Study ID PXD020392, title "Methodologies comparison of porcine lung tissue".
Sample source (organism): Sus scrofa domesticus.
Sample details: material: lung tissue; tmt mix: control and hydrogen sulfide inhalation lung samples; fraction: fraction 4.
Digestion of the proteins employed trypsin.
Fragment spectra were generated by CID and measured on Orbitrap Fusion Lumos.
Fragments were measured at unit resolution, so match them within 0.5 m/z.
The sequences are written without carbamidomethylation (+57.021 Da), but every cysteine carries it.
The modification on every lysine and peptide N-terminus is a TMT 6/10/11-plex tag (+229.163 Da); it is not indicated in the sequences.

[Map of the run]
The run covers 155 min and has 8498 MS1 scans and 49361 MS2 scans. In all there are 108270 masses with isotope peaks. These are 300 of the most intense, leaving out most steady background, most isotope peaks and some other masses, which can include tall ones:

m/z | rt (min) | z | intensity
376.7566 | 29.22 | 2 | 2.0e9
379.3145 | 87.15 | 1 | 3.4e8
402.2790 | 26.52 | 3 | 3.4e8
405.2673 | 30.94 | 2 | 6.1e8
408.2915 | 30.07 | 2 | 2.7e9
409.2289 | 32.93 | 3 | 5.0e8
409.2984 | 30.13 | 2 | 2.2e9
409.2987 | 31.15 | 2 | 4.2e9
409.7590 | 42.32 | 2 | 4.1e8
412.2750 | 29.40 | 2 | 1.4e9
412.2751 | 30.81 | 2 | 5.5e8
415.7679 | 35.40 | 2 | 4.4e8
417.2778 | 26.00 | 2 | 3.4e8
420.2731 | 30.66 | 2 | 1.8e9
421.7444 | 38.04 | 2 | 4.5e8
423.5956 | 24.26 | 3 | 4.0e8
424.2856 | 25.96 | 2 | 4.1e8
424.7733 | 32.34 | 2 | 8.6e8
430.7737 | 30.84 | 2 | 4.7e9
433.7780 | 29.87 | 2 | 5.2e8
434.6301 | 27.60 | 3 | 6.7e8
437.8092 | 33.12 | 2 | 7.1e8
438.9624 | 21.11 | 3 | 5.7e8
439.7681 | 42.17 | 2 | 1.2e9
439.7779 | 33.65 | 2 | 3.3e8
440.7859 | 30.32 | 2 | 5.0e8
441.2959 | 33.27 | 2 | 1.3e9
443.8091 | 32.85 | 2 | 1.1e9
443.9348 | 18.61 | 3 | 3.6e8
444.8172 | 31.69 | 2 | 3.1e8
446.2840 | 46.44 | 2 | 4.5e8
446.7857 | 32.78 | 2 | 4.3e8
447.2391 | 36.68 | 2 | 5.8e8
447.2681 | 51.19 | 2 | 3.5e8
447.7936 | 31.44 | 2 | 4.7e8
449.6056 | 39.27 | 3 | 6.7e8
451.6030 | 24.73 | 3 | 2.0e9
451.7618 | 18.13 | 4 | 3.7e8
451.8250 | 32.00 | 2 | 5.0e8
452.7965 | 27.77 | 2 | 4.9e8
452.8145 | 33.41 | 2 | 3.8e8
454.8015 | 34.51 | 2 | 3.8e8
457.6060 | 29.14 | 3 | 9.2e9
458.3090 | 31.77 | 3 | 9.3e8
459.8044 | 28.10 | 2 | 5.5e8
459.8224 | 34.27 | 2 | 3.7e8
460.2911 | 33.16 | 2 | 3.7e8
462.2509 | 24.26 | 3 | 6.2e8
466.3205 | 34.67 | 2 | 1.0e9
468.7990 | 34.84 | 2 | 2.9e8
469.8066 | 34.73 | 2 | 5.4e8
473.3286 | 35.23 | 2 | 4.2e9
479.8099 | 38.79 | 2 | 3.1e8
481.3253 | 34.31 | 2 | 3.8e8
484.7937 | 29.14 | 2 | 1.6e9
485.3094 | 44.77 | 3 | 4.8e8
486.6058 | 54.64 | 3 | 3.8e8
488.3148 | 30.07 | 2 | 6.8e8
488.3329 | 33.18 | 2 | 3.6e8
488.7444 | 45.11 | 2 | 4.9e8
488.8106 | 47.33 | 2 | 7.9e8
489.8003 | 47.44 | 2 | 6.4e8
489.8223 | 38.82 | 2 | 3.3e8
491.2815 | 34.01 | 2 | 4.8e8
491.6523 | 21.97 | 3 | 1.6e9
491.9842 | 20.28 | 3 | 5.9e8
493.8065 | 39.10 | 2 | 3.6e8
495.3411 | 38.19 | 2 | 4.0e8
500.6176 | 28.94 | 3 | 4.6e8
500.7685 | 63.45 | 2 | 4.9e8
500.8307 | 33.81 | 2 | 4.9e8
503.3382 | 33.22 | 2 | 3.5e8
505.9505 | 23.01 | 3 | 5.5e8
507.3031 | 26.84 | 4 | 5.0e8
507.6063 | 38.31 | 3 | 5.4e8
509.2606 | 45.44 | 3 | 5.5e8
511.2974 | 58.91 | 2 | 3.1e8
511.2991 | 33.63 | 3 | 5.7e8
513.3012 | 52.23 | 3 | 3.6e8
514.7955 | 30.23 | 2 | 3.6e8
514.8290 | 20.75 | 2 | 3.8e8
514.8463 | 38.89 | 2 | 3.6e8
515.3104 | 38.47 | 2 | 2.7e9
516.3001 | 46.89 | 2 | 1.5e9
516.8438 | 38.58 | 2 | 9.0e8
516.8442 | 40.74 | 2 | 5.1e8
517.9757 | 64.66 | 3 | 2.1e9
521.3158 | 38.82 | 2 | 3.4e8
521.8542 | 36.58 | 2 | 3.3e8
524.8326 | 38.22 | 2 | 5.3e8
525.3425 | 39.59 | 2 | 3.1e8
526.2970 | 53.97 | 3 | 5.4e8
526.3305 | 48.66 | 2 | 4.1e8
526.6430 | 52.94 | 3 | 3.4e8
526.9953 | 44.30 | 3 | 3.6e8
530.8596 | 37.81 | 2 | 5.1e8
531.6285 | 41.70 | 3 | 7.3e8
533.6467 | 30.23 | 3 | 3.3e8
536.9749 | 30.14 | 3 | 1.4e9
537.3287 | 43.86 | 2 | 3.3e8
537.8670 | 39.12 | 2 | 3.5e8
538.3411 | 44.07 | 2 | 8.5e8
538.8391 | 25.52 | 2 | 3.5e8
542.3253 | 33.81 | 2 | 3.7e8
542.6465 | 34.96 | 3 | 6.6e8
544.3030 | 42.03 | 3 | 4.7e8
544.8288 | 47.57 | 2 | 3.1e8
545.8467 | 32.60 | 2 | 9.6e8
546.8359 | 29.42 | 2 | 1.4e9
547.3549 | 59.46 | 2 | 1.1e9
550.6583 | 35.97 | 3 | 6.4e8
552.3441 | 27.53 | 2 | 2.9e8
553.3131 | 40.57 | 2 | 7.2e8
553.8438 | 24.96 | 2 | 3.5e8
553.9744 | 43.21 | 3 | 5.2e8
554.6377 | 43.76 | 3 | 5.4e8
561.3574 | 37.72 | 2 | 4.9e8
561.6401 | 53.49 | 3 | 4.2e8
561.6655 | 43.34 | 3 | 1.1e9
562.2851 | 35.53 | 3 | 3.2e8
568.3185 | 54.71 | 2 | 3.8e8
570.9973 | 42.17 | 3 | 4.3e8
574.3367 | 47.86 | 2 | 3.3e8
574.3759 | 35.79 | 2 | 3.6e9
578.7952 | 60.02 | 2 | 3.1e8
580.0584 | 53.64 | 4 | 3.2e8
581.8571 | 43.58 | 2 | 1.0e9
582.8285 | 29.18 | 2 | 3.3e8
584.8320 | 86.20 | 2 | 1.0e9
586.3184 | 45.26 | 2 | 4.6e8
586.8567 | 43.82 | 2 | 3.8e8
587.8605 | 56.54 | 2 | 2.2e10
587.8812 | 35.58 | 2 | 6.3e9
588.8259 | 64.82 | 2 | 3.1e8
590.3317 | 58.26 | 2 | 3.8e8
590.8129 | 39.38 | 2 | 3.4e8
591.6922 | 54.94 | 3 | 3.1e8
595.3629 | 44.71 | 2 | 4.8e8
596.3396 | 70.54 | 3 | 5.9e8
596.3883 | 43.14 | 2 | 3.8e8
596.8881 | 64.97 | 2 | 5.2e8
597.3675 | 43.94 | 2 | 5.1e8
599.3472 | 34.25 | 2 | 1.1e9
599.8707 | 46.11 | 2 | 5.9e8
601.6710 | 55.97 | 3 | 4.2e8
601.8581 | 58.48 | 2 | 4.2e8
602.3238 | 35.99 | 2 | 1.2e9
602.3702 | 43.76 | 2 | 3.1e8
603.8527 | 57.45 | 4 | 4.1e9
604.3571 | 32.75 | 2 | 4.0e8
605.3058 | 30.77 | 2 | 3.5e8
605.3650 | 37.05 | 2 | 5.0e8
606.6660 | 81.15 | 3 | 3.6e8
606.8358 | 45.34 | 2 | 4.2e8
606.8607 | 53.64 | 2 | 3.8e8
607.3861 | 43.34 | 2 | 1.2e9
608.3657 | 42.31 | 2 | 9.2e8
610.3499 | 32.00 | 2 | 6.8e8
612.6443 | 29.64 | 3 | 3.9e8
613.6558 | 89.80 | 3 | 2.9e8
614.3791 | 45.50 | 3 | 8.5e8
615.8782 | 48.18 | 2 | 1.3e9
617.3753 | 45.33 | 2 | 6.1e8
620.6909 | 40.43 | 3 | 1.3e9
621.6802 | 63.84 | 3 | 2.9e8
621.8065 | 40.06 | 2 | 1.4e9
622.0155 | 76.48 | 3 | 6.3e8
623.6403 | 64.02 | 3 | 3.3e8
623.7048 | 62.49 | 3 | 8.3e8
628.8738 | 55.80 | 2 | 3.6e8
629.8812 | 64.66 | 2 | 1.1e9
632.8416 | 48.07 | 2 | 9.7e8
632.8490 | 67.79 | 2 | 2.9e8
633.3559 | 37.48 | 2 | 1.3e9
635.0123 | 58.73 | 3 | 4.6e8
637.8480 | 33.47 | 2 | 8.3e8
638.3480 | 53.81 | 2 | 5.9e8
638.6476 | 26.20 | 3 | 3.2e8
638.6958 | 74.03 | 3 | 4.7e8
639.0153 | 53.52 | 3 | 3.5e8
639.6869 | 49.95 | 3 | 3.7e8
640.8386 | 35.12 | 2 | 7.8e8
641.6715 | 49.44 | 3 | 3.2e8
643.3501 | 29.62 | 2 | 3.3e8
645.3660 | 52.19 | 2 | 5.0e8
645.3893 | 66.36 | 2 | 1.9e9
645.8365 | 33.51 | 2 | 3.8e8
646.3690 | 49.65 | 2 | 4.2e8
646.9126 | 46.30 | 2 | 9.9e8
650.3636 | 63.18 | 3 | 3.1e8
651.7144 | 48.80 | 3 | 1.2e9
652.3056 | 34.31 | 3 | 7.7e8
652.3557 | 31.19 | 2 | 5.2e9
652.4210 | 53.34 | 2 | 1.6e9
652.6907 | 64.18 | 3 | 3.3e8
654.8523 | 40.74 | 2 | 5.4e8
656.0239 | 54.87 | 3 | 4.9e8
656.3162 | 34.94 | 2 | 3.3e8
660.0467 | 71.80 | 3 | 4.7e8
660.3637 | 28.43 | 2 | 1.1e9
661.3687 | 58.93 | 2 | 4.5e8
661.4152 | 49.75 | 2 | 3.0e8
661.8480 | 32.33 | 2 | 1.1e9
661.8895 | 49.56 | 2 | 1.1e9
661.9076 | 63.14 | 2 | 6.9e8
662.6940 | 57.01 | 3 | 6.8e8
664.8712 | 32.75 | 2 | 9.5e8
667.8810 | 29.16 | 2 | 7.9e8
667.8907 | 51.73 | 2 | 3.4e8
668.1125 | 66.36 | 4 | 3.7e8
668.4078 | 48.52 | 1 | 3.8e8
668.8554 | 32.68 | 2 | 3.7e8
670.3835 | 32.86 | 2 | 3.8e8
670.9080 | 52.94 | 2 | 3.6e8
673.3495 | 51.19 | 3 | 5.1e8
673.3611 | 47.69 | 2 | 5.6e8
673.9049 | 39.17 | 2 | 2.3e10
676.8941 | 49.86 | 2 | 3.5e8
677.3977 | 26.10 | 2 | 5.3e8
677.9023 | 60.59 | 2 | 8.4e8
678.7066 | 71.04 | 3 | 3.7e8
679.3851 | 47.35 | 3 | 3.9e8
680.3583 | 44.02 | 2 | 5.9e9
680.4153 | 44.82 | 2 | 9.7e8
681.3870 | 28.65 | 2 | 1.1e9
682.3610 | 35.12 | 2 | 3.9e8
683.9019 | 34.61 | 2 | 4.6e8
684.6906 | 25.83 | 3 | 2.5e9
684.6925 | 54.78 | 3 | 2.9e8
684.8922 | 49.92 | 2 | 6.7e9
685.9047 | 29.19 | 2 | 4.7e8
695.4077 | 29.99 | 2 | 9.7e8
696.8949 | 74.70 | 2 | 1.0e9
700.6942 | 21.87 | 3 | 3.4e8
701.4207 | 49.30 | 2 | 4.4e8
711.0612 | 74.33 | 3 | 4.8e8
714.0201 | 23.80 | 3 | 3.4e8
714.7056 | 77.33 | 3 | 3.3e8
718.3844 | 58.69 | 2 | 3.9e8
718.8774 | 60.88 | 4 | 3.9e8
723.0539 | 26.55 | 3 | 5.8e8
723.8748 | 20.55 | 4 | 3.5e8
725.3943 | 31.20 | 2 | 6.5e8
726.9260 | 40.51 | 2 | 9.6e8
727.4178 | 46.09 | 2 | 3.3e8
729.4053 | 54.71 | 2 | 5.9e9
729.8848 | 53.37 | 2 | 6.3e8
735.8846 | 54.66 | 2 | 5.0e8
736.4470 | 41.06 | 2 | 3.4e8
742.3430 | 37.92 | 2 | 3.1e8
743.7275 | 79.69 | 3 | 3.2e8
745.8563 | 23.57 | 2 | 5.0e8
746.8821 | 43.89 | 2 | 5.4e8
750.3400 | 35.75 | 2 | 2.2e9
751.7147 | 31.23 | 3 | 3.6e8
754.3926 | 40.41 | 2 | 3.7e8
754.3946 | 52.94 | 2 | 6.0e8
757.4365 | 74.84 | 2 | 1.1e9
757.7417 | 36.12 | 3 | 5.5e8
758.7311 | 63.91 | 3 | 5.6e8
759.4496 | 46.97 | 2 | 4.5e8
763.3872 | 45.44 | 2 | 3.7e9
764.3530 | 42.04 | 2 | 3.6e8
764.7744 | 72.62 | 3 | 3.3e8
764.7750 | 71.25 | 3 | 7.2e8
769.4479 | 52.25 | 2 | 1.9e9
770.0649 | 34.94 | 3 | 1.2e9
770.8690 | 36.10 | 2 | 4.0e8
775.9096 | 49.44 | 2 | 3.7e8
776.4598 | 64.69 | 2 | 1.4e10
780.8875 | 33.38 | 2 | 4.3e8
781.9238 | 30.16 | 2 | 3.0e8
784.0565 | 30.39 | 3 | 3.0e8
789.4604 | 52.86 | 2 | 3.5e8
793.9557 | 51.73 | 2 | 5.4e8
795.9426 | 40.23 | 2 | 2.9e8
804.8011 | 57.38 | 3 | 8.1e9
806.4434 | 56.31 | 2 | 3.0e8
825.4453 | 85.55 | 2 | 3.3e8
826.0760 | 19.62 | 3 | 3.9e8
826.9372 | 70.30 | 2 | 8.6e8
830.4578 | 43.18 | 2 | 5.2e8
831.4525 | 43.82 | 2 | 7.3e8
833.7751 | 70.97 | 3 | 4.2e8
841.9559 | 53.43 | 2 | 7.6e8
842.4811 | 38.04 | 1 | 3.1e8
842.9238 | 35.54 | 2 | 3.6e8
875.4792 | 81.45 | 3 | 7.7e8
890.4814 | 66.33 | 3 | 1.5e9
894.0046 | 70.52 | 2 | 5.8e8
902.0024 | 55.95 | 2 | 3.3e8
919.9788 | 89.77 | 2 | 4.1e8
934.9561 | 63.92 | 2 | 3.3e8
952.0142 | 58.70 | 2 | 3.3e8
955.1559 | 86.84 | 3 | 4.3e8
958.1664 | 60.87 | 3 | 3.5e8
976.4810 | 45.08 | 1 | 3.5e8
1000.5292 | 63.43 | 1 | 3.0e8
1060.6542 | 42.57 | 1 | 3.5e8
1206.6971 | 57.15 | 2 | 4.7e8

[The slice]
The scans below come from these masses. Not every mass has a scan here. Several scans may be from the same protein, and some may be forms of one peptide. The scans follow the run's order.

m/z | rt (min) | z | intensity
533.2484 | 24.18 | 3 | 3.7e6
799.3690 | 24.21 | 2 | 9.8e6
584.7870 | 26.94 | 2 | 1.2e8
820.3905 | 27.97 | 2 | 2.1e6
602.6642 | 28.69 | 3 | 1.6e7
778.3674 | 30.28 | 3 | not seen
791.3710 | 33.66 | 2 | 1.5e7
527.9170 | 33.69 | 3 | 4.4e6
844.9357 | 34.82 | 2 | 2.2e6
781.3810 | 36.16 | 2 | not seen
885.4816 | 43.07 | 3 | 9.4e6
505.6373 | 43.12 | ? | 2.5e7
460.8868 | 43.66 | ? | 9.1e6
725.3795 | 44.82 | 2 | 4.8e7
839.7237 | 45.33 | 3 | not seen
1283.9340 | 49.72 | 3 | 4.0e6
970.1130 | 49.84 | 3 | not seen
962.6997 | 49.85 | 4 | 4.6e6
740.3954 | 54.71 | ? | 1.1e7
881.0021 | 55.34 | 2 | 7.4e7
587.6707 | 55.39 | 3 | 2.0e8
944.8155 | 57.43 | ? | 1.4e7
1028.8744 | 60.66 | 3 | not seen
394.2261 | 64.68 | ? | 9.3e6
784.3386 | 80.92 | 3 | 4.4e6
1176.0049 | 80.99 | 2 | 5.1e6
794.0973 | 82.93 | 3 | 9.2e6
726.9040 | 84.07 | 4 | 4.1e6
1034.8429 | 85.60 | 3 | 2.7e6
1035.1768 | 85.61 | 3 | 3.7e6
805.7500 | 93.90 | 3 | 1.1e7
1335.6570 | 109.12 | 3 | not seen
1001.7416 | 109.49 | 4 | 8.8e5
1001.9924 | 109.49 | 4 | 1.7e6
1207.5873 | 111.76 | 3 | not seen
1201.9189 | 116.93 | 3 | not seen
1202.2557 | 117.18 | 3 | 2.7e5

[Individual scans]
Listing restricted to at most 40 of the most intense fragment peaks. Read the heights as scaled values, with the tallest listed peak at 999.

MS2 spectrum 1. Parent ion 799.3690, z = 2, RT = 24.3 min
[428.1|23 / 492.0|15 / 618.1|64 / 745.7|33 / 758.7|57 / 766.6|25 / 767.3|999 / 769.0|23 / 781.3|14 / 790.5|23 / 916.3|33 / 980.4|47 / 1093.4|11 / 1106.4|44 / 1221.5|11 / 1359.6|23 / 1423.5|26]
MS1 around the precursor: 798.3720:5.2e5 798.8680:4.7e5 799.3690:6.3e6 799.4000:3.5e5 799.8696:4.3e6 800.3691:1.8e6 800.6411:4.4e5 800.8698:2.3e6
What each peak is:
618.1  y5
1106.4  y10
1221.5  y11
492.0  b2
980.4  b7
1093.4  b8
1423.5  b11
916.3  y8-H2O
790.5  parent-H2O^2
Candidate peptides:
#1 M[+15.9949]DATSNDITNDR - 90%

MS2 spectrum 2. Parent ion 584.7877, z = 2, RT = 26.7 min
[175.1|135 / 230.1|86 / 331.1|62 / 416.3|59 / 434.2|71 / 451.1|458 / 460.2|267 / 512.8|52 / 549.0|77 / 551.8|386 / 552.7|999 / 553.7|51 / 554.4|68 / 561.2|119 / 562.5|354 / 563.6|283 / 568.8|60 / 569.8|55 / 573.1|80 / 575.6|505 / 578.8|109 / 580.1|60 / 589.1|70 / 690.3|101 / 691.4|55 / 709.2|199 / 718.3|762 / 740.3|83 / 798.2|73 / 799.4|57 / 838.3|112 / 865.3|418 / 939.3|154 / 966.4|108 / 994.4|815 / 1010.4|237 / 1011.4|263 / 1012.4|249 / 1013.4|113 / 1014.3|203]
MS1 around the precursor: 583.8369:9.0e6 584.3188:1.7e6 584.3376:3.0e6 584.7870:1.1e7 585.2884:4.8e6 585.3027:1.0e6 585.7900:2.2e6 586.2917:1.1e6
What each peak is:
175.1  y1
451.1  y3
709.2  y5
838.3  y6
331.1  b1
460.2  b2
718.3  b4
865.3  b5
994.4  b6
434.2  y3-NH3
561.2  a3
690.3  a4
966.4  a6
575.6  parent-H2O^2
Candidate peptides:
#1 TEEEFER - 99%

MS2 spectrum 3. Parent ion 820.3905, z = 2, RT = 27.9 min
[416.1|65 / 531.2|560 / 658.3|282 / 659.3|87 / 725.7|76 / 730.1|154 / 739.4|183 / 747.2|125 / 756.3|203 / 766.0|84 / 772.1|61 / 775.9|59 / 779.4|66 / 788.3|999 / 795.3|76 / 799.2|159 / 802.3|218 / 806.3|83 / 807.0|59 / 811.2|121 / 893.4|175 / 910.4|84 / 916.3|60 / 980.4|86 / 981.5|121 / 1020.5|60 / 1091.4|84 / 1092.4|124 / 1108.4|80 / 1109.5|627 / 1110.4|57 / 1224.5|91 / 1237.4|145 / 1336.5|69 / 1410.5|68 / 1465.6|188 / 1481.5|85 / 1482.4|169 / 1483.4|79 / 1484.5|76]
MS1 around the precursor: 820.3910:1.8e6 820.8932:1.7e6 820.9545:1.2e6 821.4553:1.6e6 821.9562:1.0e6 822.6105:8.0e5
What each peak is:
747.2  y6
910.4  y7
981.5  y8
1109.5  y9
1224.5  y10
416.1  b2
531.2  b3
659.3  b4
893.4  b6
980.4  b7
1108.4  b8
1237.4  b9
1465.6  b11
1092.4  y9-NH3
1091.4  b8-NH3 or y9-H2O
811.2  parent-H2O^2
1110.4  y9+i
Candidate peptides:
#1 GEDQAYSQEVER - 99%

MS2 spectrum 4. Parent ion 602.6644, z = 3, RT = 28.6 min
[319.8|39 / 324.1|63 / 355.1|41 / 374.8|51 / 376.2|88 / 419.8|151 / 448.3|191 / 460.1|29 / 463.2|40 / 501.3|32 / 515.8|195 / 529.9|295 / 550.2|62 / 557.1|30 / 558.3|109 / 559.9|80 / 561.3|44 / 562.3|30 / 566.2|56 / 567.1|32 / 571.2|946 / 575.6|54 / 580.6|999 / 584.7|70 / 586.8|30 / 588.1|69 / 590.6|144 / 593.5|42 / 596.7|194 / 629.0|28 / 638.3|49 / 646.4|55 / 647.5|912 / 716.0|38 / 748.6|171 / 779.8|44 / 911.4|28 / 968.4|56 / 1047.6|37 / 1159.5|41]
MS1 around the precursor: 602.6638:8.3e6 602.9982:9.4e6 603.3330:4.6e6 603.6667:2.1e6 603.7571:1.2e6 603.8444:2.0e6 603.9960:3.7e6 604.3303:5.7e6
What each peak is:
376.2  y1
463.2  y2
550.2  y3
647.5  y4
324.1  y4^2
748.6  y5
374.8  y5^2
911.4  y6
968.4  y7
584.7  y9^2
501.3  b3
638.3  b4
319.8  b4^2
355.1  b5^2
419.8  b6^2
448.3  b7^2
529.9  b8^2
1159.5  b9
580.6  b9^2
629.0  b10^2
716.0  b12^2
571.2  b9-H2O^2
596.7  parent-H2O^3
Candidate peptides:
#1 VTAHAEGYTPSSK - 99%

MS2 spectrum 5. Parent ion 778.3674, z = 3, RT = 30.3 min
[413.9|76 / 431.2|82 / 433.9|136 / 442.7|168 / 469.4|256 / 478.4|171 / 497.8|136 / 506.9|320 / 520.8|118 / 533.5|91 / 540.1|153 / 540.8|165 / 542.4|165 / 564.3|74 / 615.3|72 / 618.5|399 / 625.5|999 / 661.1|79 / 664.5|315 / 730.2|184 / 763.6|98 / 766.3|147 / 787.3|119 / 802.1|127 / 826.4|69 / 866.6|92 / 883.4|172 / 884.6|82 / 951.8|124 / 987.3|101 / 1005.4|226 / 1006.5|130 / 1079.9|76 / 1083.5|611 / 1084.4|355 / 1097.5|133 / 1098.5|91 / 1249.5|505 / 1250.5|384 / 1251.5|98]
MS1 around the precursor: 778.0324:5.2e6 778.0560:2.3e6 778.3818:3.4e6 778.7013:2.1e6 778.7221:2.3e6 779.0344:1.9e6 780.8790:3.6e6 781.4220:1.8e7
What each peak is:
1005.4  y8
625.5  y16^3
520.8  b7^2
564.3  b8^2
664.5  b10^2
1079.9  b17^2
431.2  a2
883.4  a6
1006.5  y8+i
Candidate peptides:
#1 TQEEGHESAEPEQEAYLR isolated at M+1 - 45%
#2 other - 55%

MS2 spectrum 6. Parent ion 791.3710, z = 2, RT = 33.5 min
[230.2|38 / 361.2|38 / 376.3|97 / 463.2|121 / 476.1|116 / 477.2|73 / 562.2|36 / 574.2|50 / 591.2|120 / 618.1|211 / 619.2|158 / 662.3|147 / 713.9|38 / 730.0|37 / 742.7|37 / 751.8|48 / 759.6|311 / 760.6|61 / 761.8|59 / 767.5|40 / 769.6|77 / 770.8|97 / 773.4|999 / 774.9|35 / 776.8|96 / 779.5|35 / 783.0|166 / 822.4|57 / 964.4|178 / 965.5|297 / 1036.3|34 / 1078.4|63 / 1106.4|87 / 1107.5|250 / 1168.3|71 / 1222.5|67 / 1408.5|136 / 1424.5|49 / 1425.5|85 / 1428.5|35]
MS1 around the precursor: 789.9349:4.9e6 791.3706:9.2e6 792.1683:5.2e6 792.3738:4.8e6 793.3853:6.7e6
Against scan 1, this peptide measures about 16.00 Da lighter. Shared peaks include that scan's y5 and y10. Shifted by that mass: scan 1's b2 to 476.1, b7 to 964.4.
What each peak is:
618.1  y5
1106.4  y10
361.2  b1
476.1  b2
964.4  b7
Candidate peptides:
#1 MDATSNDITNDR - 90%

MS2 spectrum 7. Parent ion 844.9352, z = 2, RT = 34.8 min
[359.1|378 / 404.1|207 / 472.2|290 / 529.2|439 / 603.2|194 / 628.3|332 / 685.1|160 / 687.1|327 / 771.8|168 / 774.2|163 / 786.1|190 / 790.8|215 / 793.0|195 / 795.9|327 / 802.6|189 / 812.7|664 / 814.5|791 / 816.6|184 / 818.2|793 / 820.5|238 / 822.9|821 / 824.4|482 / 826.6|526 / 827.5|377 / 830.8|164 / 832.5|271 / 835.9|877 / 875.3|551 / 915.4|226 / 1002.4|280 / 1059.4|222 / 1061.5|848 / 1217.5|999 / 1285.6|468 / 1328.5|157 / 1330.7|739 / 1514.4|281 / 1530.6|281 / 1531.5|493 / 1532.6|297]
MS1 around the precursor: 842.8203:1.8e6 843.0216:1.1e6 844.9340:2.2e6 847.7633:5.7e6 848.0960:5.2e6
What each peak is:
404.1  y3
687.1  y6
774.2  y7
875.3  y8
1061.5  y10
1217.5  y12
1330.7  y13
359.1  b1
472.2  b2
529.2  b3
628.3  b4
814.5  b6
915.4  b7
1002.4  b8
1059.4  b9
1285.6  b11
835.9  parent-H2O^2
Candidate peptides:
#1 ELGVGETSGPETQR - 99%

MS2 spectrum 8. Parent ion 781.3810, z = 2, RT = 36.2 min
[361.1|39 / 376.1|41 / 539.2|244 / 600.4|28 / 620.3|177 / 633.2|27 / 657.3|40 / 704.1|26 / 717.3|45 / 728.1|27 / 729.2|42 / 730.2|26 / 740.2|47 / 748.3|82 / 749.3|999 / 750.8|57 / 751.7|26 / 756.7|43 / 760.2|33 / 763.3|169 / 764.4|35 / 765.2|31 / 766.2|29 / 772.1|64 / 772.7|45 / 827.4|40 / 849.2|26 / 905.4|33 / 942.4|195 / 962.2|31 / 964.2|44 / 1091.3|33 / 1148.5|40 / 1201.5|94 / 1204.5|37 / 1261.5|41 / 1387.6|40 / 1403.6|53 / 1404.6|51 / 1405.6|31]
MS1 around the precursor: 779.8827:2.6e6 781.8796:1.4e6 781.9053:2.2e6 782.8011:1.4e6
What each peak is:
633.2  y5
962.2  y8
1091.3  y9
1204.5  y10
600.4  b3
729.2  b4
1387.6  b10
Candidate peptides:
#1 QLEEAEEEAQ[+0.9840]R - 75%
#2 other - 25%

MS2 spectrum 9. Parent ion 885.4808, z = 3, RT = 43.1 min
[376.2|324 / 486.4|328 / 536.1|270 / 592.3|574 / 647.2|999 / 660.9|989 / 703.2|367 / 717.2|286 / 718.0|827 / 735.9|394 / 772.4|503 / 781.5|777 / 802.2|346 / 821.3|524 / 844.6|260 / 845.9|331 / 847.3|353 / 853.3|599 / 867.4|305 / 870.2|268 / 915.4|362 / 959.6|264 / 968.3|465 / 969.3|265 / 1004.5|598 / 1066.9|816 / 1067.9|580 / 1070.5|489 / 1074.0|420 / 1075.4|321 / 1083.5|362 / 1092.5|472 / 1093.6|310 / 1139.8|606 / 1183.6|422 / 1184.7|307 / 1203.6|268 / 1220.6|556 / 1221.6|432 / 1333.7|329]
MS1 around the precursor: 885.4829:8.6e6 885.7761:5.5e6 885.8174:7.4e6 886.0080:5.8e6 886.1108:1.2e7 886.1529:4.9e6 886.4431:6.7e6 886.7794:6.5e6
What each peak is:
376.2  y1
647.2  y4
847.3  y6
1092.5  y9
1220.6  y10
1333.7  y11
735.9  y12^2
1066.9  y18^2
486.4  b6^2
1070.5  b7
536.1  b7^2
1183.6  b8
592.3  b8^2
660.9  b9^2
717.2  b10^2
781.5  b11^2
853.3  b13^2
968.3  b15^2
1004.5  b16^2
1083.5  b18^2
1139.8  b19^2
1203.6  y10-NH3
844.6  b13-H2O^2
959.6  b15-H2O^2
1093.6  y9+i
1184.7  b8+i
1221.6  y10+i
Candidate peptides:
#1 YEPQSHVLHIQGSTEASAIK isolated at M+1 - 98%

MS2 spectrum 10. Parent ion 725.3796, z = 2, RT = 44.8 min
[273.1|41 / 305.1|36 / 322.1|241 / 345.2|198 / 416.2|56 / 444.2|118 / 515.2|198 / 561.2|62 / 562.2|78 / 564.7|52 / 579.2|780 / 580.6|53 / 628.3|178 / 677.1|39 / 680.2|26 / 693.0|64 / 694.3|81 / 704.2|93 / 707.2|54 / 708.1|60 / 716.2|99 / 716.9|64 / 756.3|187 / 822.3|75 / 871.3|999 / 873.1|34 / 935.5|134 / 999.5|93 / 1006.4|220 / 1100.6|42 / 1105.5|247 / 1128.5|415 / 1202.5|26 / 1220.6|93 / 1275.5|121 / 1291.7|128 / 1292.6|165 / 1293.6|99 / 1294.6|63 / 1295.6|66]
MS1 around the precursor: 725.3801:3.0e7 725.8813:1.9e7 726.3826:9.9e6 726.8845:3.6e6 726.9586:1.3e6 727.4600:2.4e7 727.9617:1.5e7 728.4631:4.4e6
What each peak is:
322.1  y2
579.2  y4
694.3  y5
822.3  y6
935.5  y7
1006.4  y8
1105.5  y9
345.2  b1
444.2  b2
515.2  b3
628.3  b4
756.3  b5
871.3  b6
999.5  b7
1128.5  b8
1275.5  b9
305.1  y2-NH3
561.2  y4-H2O
562.2  y4-NH3
416.2  a2
1100.6  a8
716.2  parent-H2O^2
Candidate peptides:
#1 DVALQDQEFR - 99%

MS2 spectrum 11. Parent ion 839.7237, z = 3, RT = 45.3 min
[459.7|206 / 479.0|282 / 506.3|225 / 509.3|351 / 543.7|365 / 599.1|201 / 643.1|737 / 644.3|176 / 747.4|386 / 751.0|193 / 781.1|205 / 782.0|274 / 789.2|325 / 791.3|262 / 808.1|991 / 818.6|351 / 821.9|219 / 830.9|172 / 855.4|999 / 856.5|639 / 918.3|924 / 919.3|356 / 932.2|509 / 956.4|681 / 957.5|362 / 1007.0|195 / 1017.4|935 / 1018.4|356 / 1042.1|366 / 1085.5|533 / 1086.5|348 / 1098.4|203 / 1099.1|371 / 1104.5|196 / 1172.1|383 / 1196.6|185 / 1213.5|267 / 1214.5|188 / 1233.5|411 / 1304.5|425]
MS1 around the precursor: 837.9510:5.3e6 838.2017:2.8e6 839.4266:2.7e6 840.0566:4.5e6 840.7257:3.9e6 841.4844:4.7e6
What each peak is:
506.3  y4
855.4  y7
956.4  y8
479.0  y8^2
1085.5  y9
1213.5  y10
751.0  y13^2
789.2  b5
918.3  b6
459.7  b6^2
1017.4  b7
1104.5  b8
1233.5  b9
1304.5  b10
781.1  b12^2
1042.1  b17^2
1098.4  b18^2
1172.1  b19^2
791.3  y14-H2O^2
643.1  y11^2 or y5
856.5  y7+i
919.3  b6+i
957.5  y8+i
1018.4  b7+i
1086.5  y9+i
1214.5  y10+i
Candidate peptides:
#1 GEDEEEVSEAQETPDHAIFR - 99%

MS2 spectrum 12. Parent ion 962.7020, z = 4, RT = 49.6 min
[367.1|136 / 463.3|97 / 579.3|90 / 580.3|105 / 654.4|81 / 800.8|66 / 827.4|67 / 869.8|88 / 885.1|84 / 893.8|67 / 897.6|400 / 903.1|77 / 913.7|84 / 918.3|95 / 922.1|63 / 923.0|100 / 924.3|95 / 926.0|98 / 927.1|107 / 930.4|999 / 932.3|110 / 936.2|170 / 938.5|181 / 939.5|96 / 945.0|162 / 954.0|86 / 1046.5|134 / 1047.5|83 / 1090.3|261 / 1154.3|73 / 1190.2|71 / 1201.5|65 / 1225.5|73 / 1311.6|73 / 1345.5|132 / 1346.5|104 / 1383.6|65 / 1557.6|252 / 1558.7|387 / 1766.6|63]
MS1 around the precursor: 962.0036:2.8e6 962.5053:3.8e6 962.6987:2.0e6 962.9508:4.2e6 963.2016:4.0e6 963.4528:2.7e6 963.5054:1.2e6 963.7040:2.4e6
What each peak is:
897.6  y16^2
926.0  y17^2
1046.5  y20^2
1090.3  y21^2
1154.3  y22^2
1190.2  y23^2
1311.6  y26^2
654.4  b4
Candidate peptides:
#1 QAQPSASLTLGEGAESPGSGQSCQQGEDLSGATQER - 60%
#2 other - 40%

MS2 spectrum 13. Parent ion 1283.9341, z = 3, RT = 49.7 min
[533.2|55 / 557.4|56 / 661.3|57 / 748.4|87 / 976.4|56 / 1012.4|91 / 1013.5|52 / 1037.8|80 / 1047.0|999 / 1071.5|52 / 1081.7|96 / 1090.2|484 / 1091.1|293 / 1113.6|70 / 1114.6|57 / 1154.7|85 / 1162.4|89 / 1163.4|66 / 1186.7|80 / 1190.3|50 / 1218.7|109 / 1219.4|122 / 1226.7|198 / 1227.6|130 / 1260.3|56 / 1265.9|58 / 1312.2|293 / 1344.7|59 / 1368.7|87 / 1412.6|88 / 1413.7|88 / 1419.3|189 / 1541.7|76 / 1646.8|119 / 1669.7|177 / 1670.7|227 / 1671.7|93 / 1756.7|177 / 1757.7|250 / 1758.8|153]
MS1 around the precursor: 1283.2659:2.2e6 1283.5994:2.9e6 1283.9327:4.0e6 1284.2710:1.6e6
What each peak is:
533.2  y4
661.3  y6
748.4  y7
976.4  y9
1162.4  y11
1090.2  y21^2
1154.7  y22^2
1190.3  y23^2
1218.7  y24^2
1012.4  b8
1113.6  b9
1226.7  b10
1412.6  b12
1669.7  b15
1756.7  b16
1541.7  b29-H2O^2
1037.8  y20-NH3^2 or y20-H2O^2
1013.5  b8+i
1114.6  b9+i
1163.4  y11+i
1227.6  b10+i
1413.7  b12+i
1670.7  b15+i
Candidate peptides:
#1 QAQPSASLTLGEGAESPGSGQSCQQGEDLSGATQER isolated at M+2 - 80%
#2 other - 20%

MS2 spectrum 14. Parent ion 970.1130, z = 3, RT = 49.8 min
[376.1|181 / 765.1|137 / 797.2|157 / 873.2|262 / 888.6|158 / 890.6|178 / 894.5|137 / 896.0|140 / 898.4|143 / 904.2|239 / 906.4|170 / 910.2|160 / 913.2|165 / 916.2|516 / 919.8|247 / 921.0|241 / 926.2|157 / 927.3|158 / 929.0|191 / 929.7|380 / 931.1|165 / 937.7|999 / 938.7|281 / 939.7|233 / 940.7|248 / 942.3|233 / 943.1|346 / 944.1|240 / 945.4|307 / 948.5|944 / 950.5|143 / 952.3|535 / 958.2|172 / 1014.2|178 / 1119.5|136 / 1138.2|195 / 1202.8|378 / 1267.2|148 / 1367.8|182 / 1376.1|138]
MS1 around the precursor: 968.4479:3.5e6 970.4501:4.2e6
What each peak is:
376.1  y1
1119.5  y7
943.1  b6
1014.2  b7
894.5  b13^2
1138.2  b17^2
1202.8  b18^2
797.2  b5-H2O
926.2  b6-NH3
944.1  b6+i
Candidate peptides:
#1 EVLEDQAEEEEEEEENNEQK isolated at M+1 - 60%
#2 other - 40%

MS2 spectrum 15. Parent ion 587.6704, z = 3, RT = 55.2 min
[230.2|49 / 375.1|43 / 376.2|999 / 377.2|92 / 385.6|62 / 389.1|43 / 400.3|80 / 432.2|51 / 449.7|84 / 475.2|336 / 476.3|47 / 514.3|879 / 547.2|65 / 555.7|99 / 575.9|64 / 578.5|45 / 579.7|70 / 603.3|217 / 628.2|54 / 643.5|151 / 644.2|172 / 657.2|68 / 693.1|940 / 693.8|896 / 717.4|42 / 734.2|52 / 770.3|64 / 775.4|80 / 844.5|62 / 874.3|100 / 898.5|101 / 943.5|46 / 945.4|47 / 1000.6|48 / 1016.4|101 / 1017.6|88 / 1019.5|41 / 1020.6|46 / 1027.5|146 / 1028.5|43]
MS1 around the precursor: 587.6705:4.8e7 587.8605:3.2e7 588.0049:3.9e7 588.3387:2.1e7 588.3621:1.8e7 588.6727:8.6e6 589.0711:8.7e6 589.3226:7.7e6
What each peak is:
376.2  y1
475.2  y2
603.3  y3
432.2  y5^2
657.2  b4
770.3  b5
385.6  b5^2
898.5  b6
449.7  b6^2
1027.5  b7
514.3  b7^2
579.7  b8^2
644.2  b9^2
693.1  b10^2
377.2  y1+i
476.3  y2+i
1028.5  b7+i
Candidate peptides:
#1 VEAQLQEMQVK - 99%

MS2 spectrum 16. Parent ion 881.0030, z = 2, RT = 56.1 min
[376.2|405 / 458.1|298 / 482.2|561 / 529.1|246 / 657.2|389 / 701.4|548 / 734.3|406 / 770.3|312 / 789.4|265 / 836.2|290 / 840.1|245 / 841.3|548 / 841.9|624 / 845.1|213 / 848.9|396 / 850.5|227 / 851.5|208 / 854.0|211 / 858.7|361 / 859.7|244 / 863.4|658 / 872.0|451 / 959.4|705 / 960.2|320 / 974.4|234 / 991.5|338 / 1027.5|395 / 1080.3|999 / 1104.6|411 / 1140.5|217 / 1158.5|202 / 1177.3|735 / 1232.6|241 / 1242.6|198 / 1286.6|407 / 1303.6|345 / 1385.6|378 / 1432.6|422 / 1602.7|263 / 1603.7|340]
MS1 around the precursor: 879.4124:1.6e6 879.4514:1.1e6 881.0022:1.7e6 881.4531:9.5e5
The same neutral mass as scan 15, at another charge. Shared peaks include scan 15's b4, b5, b7 and y1.
What each peak is:
376.2  y1
734.3  y4
863.4  y5
991.5  y6
1104.6  y7
1232.6  y8
1303.6  y9
1432.6  y10
458.1  b2
529.1  b3
657.2  b4
770.3  b5
1027.5  b7
1158.5  b8
1286.6  b9
1385.6  b10
974.4  y6-NH3
1140.5  b8-H2O
872.0  parent-H2O^2
Candidate peptides:
#1 VEAQLQEMQVK - 99%

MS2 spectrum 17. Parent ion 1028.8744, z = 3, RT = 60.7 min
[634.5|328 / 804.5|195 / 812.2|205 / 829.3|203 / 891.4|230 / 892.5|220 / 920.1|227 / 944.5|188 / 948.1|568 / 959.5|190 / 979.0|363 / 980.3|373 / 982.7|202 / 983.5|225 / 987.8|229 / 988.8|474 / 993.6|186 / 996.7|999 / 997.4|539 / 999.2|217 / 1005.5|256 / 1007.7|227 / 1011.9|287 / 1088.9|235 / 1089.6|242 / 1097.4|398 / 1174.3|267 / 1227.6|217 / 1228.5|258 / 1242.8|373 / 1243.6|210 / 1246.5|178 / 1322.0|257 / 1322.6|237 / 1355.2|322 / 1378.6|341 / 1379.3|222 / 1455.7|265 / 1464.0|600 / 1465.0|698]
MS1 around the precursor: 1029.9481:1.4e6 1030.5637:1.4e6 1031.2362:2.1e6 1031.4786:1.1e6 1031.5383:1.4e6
What each peak is:
634.5  y6^2
1097.4  y14^2
1242.8  y17^2
1322.0  y19^2
1378.6  y20^2
804.5  b6
891.4  b7
988.8  b8
1246.5  b10
1355.2  b20^2
1089.6  a9
Candidate peptides:
#1 VLSAGFSPEEAQQQDEEFEKK isolated at M+1 - 30%
#2 VLSAGFSPEEAQQQ[+0.9840]DEEFEKK - 15%
#3 VLSAGFSPEEAQQ[+0.9840]QDEEFEKK - 10%
#4 VLSAGFSPEEAQ[+0.9840]QQDEEFEKK - 10%
#5 other - 35%

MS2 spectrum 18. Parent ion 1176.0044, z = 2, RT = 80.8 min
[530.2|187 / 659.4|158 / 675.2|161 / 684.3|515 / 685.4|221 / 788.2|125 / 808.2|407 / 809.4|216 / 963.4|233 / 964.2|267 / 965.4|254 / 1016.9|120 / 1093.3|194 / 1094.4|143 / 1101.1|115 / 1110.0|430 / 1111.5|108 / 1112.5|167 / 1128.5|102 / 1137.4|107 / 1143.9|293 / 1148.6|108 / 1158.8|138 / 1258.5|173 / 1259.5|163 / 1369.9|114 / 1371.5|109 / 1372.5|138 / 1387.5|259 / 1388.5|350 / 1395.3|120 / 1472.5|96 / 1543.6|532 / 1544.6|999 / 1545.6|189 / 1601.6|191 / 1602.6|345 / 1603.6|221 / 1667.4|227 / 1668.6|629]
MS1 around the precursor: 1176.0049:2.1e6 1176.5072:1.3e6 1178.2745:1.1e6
What each peak is:
808.2  y6
964.2  y8
1093.3  y9
1667.4  y14
684.3  b4
1111.5  b8
1258.5  b9
1387.5  b10
1543.6  b12
675.2  y5-H2O
685.4  b4+i
809.4  y6+i
1259.5  b9+i
Candidate peptides:
#1 EDPLPQDSFEGVDEDEWD - 90%

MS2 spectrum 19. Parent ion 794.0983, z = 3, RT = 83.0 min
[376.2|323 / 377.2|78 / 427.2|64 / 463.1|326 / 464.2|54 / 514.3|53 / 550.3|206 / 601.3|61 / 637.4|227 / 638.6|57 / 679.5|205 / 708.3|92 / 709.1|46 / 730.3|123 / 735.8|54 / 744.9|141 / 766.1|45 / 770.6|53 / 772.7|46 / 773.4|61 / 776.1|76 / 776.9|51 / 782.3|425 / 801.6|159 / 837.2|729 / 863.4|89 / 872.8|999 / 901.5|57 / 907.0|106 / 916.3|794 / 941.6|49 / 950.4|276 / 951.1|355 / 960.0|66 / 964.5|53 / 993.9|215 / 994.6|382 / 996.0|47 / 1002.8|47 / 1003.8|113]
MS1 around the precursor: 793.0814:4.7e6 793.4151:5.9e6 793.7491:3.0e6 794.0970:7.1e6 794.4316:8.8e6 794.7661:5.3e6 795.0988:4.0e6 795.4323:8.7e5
What each peak is:
376.2  y1
463.1  y2
550.3  y3
637.4  y4
708.3  y5
679.5  b12^2
744.9  b13^2
801.6  b14^2
837.2  b15^2
872.8  b16^2
916.3  b17^2
735.8  b13-H2O^2
863.4  b16-H2O^2
907.0  b17-H2O^2
950.4  b18-H2O^2
993.9  b19-H2O^2
377.2  y1+i
464.2  y2+i
638.6  y4+i
709.1  y5+i
Candidate peptides:
#1 SSPSGSQALLEAMLAASSSK - 90%

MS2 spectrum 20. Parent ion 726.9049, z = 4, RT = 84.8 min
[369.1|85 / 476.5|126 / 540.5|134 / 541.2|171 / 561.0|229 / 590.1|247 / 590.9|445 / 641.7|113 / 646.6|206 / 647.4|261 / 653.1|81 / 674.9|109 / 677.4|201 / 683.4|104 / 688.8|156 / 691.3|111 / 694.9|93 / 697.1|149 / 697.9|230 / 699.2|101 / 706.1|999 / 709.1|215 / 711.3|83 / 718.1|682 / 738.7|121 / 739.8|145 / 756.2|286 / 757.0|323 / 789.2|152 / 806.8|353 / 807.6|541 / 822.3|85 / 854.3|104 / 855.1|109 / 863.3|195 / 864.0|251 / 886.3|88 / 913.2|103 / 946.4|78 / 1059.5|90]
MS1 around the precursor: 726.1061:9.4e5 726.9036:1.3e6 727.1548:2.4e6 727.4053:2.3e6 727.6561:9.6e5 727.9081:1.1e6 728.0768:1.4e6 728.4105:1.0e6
What each peak is:
706.1  y11^2
806.8  y13^2
864.0  y14^2
913.2  y15^2
822.3  b6
946.4  b16^2
691.3  b5-H2O
Candidate peptides:
#1 VPPEGLEEVLTTPEAVLTGHTEK - 90%

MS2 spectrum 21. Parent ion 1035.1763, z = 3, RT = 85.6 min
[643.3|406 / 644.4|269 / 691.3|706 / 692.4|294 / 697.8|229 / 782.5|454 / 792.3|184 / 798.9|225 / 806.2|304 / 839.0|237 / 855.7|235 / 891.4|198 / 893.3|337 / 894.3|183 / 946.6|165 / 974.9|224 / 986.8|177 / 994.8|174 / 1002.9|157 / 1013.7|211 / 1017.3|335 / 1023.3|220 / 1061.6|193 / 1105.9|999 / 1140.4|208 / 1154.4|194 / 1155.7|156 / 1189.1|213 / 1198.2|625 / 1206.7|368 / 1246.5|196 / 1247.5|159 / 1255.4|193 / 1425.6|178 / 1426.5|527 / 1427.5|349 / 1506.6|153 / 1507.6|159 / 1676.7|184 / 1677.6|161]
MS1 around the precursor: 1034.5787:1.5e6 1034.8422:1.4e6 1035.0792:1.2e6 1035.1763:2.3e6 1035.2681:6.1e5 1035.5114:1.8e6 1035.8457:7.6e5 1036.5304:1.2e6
What each peak is:
691.3  y7
806.2  y8
893.3  y9
1154.4  y11
1255.4  y12
1426.5  y14
798.9  y16^2
855.7  y17^2
1061.6  b7
1246.5  b9
1506.6  b11
782.5  b12^2
1676.7  b13
839.0  b13^2
974.9  b16^2
1105.9  b18^2
1206.7  b20^2
1023.3  y10-NH3
1140.4  b19-H2O^2 or b19-NH3^2
692.4  y7+i
894.3  y9+i
1247.5  b9+i
1427.5  y14+i
1507.6  b11+i
1677.6  b13+i
Candidate peptides:
#1 FIIDNTQGQM[+15.9949]LGLGNTNFSDPFTGGGR isolated at M+1 - 90%

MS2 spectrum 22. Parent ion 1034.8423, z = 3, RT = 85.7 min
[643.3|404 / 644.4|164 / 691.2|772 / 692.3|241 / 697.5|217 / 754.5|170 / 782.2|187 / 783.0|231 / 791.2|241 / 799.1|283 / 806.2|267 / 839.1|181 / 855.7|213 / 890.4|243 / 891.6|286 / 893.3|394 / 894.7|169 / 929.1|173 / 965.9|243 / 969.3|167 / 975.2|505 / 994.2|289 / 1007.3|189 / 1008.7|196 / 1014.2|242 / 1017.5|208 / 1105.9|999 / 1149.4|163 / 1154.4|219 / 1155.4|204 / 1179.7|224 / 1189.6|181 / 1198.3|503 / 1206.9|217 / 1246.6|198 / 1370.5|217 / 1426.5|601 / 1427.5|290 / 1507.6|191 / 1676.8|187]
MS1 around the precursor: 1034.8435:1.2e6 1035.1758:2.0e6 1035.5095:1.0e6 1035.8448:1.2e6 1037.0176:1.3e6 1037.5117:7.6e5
What each peak is:
691.2  y7
806.2  y8
893.3  y9
1154.4  y11
1426.5  y14
799.1  y16^2
855.7  y17^2
929.1  y18^2
1246.6  b9
697.5  b10^2
1676.8  b13
839.1  b13^2
975.2  b16^2
1105.9  b18^2
1149.4  b19^2
1206.9  b20^2
965.9  b16-H2O^2
692.3  y7+i
1427.5  y14+i
Candidate peptides:
#1 FIIDNTQGQM[+15.9949]LGLGNTNFSDPFTGGGR - 90%

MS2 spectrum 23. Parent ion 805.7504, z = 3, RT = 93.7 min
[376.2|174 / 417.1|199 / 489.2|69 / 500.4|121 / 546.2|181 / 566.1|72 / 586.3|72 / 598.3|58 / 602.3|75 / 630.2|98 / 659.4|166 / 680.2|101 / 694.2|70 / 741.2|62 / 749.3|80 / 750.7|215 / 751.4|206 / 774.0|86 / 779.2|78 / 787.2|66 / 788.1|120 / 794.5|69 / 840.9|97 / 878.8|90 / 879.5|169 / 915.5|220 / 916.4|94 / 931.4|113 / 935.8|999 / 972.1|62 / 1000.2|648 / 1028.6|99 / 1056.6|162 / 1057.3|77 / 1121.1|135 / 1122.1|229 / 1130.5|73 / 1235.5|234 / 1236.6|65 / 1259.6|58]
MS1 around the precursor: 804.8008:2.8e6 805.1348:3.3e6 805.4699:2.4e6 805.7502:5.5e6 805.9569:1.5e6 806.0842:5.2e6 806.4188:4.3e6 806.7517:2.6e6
What each peak is:
417.1  y3
546.2  y4
659.4  y5
787.2  y6
915.5  y7
1028.6  y8
500.4  b7^2
1130.5  b8
1259.6  b9
630.2  b9^2
694.2  b10^2
750.7  b11^2
878.8  b13^2
935.8  b14^2
1000.2  b15^2
1056.6  b16^2
1121.1  b17^2
916.4  y7+i
Candidate peptides:
#1 EQALQEAMEQLQQLELER - 90%

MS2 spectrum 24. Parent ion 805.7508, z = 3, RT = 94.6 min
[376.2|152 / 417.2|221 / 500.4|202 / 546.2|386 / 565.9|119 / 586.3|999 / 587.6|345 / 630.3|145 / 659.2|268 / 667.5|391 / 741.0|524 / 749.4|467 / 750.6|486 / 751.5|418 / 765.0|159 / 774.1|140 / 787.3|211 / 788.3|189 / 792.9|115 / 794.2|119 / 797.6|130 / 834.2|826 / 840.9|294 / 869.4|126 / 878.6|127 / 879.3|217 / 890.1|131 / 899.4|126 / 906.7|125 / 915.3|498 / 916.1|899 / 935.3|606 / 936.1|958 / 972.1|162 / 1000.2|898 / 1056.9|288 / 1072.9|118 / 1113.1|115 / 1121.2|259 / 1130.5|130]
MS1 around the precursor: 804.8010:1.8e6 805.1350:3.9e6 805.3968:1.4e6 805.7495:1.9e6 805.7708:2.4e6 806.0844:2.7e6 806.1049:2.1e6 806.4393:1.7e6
The same precursor as scan 23. Shared peaks include that scan's b15^2, b16^2, b17^2, y3, y4, y5, y6 and y7.
What each peak is:
417.2  y3
546.2  y4
659.2  y5
787.3  y6
915.3  y7
500.4  b7^2
1130.5  b8
565.9  b8^2
630.3  b9^2
750.6  b11^2
879.3  b13^2
935.3  b14^2
1000.2  b15^2
1056.9  b16^2
1121.2  b17^2
Candidate peptides:
#1 EQALQEAMEQLQQLELER - 90%

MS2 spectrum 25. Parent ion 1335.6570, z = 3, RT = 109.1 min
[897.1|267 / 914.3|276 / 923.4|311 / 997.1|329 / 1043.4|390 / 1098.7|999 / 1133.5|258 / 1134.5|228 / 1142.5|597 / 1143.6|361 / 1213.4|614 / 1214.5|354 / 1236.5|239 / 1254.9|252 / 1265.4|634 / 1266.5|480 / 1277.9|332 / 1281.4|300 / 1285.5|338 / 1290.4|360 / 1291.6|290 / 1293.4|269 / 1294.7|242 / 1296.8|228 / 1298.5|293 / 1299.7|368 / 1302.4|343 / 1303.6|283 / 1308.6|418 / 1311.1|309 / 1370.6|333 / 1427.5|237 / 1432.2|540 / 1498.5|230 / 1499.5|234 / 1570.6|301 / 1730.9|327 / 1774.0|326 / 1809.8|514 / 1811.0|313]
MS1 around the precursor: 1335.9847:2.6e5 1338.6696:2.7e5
What each peak is:
914.3  y9
1043.4  y10
1142.5  y11
1213.4  y12
1427.5  y14
1498.5  y15
1285.5  y28^2
1774.0  y38^2
923.4  b7
1133.5  b9
1432.2  b29^2
897.1  b16^2 or y9-NH3
1134.5  b9+i
1143.6  y11+i
1214.5  y12+i
1499.5  y15+i
Candidate peptides:
#1 LDSPPPSPITEASEAAEAAAASAAAAVDAVEAGHWGGSSR isolated at M+1 - 90%

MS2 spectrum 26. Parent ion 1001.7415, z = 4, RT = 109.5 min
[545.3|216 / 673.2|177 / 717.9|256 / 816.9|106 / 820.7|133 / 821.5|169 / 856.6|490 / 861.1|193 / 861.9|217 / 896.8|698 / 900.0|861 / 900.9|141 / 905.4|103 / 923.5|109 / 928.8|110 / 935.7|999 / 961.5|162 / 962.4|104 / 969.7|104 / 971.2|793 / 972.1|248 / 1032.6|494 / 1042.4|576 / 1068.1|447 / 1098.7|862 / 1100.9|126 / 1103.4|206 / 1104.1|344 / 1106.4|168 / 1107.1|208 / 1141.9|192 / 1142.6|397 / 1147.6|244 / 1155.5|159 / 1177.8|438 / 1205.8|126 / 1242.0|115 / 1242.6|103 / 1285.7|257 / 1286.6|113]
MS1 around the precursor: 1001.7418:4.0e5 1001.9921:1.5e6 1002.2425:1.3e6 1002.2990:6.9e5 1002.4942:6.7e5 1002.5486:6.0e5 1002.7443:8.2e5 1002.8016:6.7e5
What each peak is:
1142.6  y11
856.6  y18^2
900.0  y19^2
935.7  y20^2
971.2  y21^2
1042.4  y23^2
1106.4  y24^2
1141.9  y25^2
1177.8  y26^2
1242.0  y27^2
1285.7  y28^2
545.3  b3
923.5  b7
1068.1  b20^2
905.4  b7-H2O
Candidate peptides:
#1 LDSPPPSPITEASEAAEAAAASAAAAVDAVEAGHWGGSSR - 90%

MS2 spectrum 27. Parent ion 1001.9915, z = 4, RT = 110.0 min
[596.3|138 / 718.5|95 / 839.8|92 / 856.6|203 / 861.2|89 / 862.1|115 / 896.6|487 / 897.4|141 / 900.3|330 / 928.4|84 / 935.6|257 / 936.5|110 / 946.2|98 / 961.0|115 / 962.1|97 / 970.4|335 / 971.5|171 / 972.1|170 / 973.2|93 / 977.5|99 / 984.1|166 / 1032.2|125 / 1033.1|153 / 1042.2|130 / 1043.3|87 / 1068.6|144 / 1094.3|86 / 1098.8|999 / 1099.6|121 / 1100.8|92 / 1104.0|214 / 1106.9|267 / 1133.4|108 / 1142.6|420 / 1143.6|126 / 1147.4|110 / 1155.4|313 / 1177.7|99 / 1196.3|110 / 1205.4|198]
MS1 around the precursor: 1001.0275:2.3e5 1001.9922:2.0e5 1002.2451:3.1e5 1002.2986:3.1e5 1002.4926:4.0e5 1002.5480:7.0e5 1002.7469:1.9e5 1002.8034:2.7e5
What each peak is:
1142.6  y11
856.6  y18^2
900.3  y19^2
935.6  y20^2
1042.2  y23^2
1106.9  y24^2
1177.7  y26^2
1147.4  b22^2
1143.6  y11+i
Candidate peptides:
#1 LDSPPPSPITEASEAAEAAAASAAAAVDAVEAGHWGGSSR isolated at M+1 - 40%
#2 other - 60%

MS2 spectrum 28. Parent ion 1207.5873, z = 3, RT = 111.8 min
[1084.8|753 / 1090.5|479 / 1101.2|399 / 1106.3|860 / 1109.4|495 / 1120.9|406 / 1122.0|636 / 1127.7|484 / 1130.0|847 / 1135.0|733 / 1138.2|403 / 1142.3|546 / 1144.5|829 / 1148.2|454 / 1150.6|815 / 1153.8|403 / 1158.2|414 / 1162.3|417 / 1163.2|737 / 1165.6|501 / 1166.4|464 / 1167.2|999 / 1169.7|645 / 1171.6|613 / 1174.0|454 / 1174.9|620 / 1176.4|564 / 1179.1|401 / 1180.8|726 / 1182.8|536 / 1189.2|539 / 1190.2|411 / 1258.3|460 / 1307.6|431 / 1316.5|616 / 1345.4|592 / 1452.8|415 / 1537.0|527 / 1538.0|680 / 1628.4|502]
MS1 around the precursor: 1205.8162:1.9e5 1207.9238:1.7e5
What each peak is:
1090.5  y11
1452.8  y14
1171.6  y23^2
1084.8  b18^2
1316.5  b22^2
Candidate peptides:
#1 LETTWM[+15.9949]TAVSLSEMAAEAAYQTGADQASITAR isolated at M+1 - 40%
#2 LETTWMTAVSLSEM[+15.9949]AAEAAYQTGADQASITAR isolated at M+1 - 20%
#3 other - 40%

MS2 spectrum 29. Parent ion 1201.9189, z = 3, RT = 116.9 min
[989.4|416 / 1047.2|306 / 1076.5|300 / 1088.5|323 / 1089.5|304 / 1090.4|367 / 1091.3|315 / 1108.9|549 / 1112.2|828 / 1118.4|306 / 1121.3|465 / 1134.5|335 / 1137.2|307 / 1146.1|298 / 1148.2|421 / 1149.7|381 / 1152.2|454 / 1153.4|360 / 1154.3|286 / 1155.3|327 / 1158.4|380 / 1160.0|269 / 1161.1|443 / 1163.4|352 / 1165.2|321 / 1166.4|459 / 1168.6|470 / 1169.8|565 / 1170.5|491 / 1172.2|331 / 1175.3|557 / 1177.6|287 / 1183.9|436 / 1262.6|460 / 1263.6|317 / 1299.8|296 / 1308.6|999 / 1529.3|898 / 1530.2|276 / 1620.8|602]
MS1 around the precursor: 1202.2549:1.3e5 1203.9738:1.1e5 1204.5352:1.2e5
What each peak is:
989.4  y10
1090.4  y11
1163.4  b8
1262.6  b9
1076.5  b18^2
1112.2  b19^2
1529.3  b27^2
1091.3  y11+i
1263.6  b9+i
Candidate peptides:
#1 LETTWMTAVSLSEMAAEAAYQTGADQASITAR - 60%
#2 other - 40%

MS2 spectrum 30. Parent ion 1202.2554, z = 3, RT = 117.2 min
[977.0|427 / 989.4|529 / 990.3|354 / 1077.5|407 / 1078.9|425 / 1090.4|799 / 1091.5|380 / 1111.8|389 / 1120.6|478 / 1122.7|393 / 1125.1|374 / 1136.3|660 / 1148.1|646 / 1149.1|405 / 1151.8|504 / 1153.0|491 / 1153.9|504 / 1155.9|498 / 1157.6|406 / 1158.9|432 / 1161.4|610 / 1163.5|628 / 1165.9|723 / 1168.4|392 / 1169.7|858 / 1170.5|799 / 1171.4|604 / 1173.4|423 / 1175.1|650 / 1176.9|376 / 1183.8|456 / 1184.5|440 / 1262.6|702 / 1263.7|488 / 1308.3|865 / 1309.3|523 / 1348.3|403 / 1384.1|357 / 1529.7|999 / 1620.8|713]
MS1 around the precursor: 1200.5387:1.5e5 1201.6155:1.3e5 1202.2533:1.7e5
What each peak is:
989.4  y10
1090.4  y11
1163.5  b8
1262.6  b9
1111.8  b19^2
1308.3  b22^2
990.3  y10+i
1091.5  y11+i
1263.7  b9+i
Candidate peptides:
#1 LETTWMTAVSLSEMAAEAAYQTGADQASITAR isolated at M+1 - 60%
#2 other - 40%

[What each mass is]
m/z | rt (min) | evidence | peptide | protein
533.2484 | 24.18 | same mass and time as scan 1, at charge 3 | M[+15.9949]DATSNDITNDR | Protein disulfide-isomerase (A0A8D0U721)
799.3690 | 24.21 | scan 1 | M[+15.9949]DATSNDITNDR | Protein disulfide-isomerase (A0A8D0U721)
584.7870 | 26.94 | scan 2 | TEEEFER | Protein disulfide-isomerase (A0A4X1VB20)
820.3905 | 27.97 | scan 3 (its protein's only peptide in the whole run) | GEDQAYSQEVER | Interleukin-3 receptor subunit alpha (A0A8D2A4M2) (rests on one peptide)
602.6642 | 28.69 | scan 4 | VTAHAEGYTPSSK | AEBP1
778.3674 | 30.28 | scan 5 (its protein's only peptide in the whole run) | TQEEGHESAEPEQEAYLR isolated at M+1 (only a guess) | Diablo IAP-binding mitochondrial protein (A0A8D1YPH8), if the peptide is right (rests on one peptide)
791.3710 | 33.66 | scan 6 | MDATSNDITNDR | Protein disulfide-isomerase (A0A8D0U721)
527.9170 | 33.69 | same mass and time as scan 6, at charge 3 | MDATSNDITNDR | Protein disulfide-isomerase (A0A8D0U721)
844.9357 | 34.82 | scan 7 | ELGVGETSGPETQR | Tankyrase 1-binding protein C-terminal domain-containing protein (A0A8D1FDF7)
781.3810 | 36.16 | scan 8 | QLEEAEEEAQ[+0.9840]R (uncertain) | MYH9, if the peptide is right
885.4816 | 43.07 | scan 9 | YEPQSHVLHIQGSTEASAIK isolated at M+1 | Protein disulfide-isomerase (A0A8D0U721)
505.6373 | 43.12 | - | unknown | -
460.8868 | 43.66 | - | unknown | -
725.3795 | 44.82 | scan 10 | DVALQDQEFR | Tankyrase 1-binding protein C-terminal domain-containing protein (A0A8D1FDF7)
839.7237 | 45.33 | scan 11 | GEDEEEVSEAQETPDHAIFR | AEBP1
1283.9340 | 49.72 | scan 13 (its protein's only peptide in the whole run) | QAQPSASLTLGEGAESPGSGQSCQQGEDLSGATQER isolated at M+2 (uncertain) | FARP1, if the peptide is right (rests on one peptide)
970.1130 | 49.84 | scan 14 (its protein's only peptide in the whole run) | EVLEDQAEEEEEEEENNEQK isolated at M+1 (uncertain) | LAS1 like ribosome biogenesis factor (A0A8D1D0Q7), if the peptide is right (rests on one peptide)
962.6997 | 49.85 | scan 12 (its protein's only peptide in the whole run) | QAQPSASLTLGEGAESPGSGQSCQQGEDLSGATQER (uncertain) | FARP1, if the peptide is right (rests on one peptide)
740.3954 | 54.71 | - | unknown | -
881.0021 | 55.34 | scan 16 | VEAQLQEMQVK | MYH9
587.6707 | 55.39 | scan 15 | VEAQLQEMQVK | MYH9
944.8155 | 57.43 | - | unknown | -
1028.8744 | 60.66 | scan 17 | VLSAGFSPEEAQQQDEEFEKK isolated at M+1 (only a guess) | Tankyrase 1-binding protein C-terminal domain-containing protein (A0A8D1FDF7), if the peptide is right
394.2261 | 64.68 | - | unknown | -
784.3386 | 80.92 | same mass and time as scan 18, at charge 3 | EDPLPQDSFEGVDEDEWD | Coronin (A0A8D0PGM2)
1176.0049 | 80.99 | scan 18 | EDPLPQDSFEGVDEDEWD | Coronin (A0A8D0PGM2)
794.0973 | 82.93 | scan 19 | SSPSGSQALLEAMLAASSSK | Tankyrase 1-binding protein C-terminal domain-containing protein (A0A8D1FDF7)
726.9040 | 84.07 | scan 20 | VPPEGLEEVLTTPEAVLTGHTEK | Coronin (A0A8D0PGM2)
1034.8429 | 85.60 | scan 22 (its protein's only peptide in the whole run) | FIIDNTQGQM[+15.9949]LGLGNTNFSDPFTGGGR | PLAA (rests on one peptide)
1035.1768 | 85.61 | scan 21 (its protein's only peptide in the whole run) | FIIDNTQGQM[+15.9949]LGLGNTNFSDPFTGGGR isolated at M+1 | PLAA (rests on one peptide)
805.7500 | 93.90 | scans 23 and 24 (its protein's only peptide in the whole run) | EQALQEAMEQLQQLELER | SWAP70 (rests on one peptide)
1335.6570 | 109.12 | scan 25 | LDSPPPSPITEASEAAEAAAASAAAAVDAVEAGHWGGSSR isolated at M+1 | Tankyrase 1-binding protein C-terminal domain-containing protein (A0A8D1FDF7)
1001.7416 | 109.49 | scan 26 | LDSPPPSPITEASEAAEAAAASAAAAVDAVEAGHWGGSSR | Tankyrase 1-binding protein C-terminal domain-containing protein (A0A8D1FDF7)
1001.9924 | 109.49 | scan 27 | LDSPPPSPITEASEAAEAAAASAAAAVDAVEAGHWGGSSR isolated at M+1 (only a guess) | Tankyrase 1-binding protein C-terminal domain-containing protein (A0A8D1FDF7), if the peptide is right
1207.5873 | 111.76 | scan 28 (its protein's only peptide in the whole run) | LETTWM[+15.9949]TAVSLSEMAAEAAYQTGADQASITAR isolated at M+1 (only a guess) | Diablo IAP-binding mitochondrial protein (A0A8D1YPH8), if the peptide is right (rests on one peptide)
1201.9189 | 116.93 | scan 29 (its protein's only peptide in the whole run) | LETTWMTAVSLSEMAAEAAYQTGADQASITAR (uncertain) | Diablo IAP-binding mitochondrial protein (A0A8D1YPH8), if the peptide is right (rests on one peptide)
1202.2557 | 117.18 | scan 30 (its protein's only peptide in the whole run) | LETTWMTAVSLSEMAAEAAYQTGADQASITAR isolated at M+1 (uncertain) | Diablo IAP-binding mitochondrial protein (A0A8D1YPH8), if the peptide is right (rests on one peptide)

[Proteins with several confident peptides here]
- Scans 1, 6 and 9: 2 peptides of Protein disulfide-isomerase (A0A8D0U721). These scans cover residues 413-432 and 629-640 of its 691 residues.
- Scans 4 and 11: 2 peptides of Adipocyte enhancer-binding protein 1 (AEBP1, A0A8D1M1E4). These scans cover residues 861-880 and 1020-1032 of its 1206 residues.
- Scans 7, 10, 19, 25 and 26: 4 peptides of Tankyrase 1-binding protein C-terminal domain-containing protein (A0A8D1FDF7). These scans cover residues 493-532, 926-935, 1453-1466 and 1502-1521 of its 1848 residues. Scans 17 and 27 may belong here too.
- Scans 18 and 20: 2 peptides of Coronin (A0A8D0PGM2). These scans cover residues 554-576 and 888-905 of its 905 residues.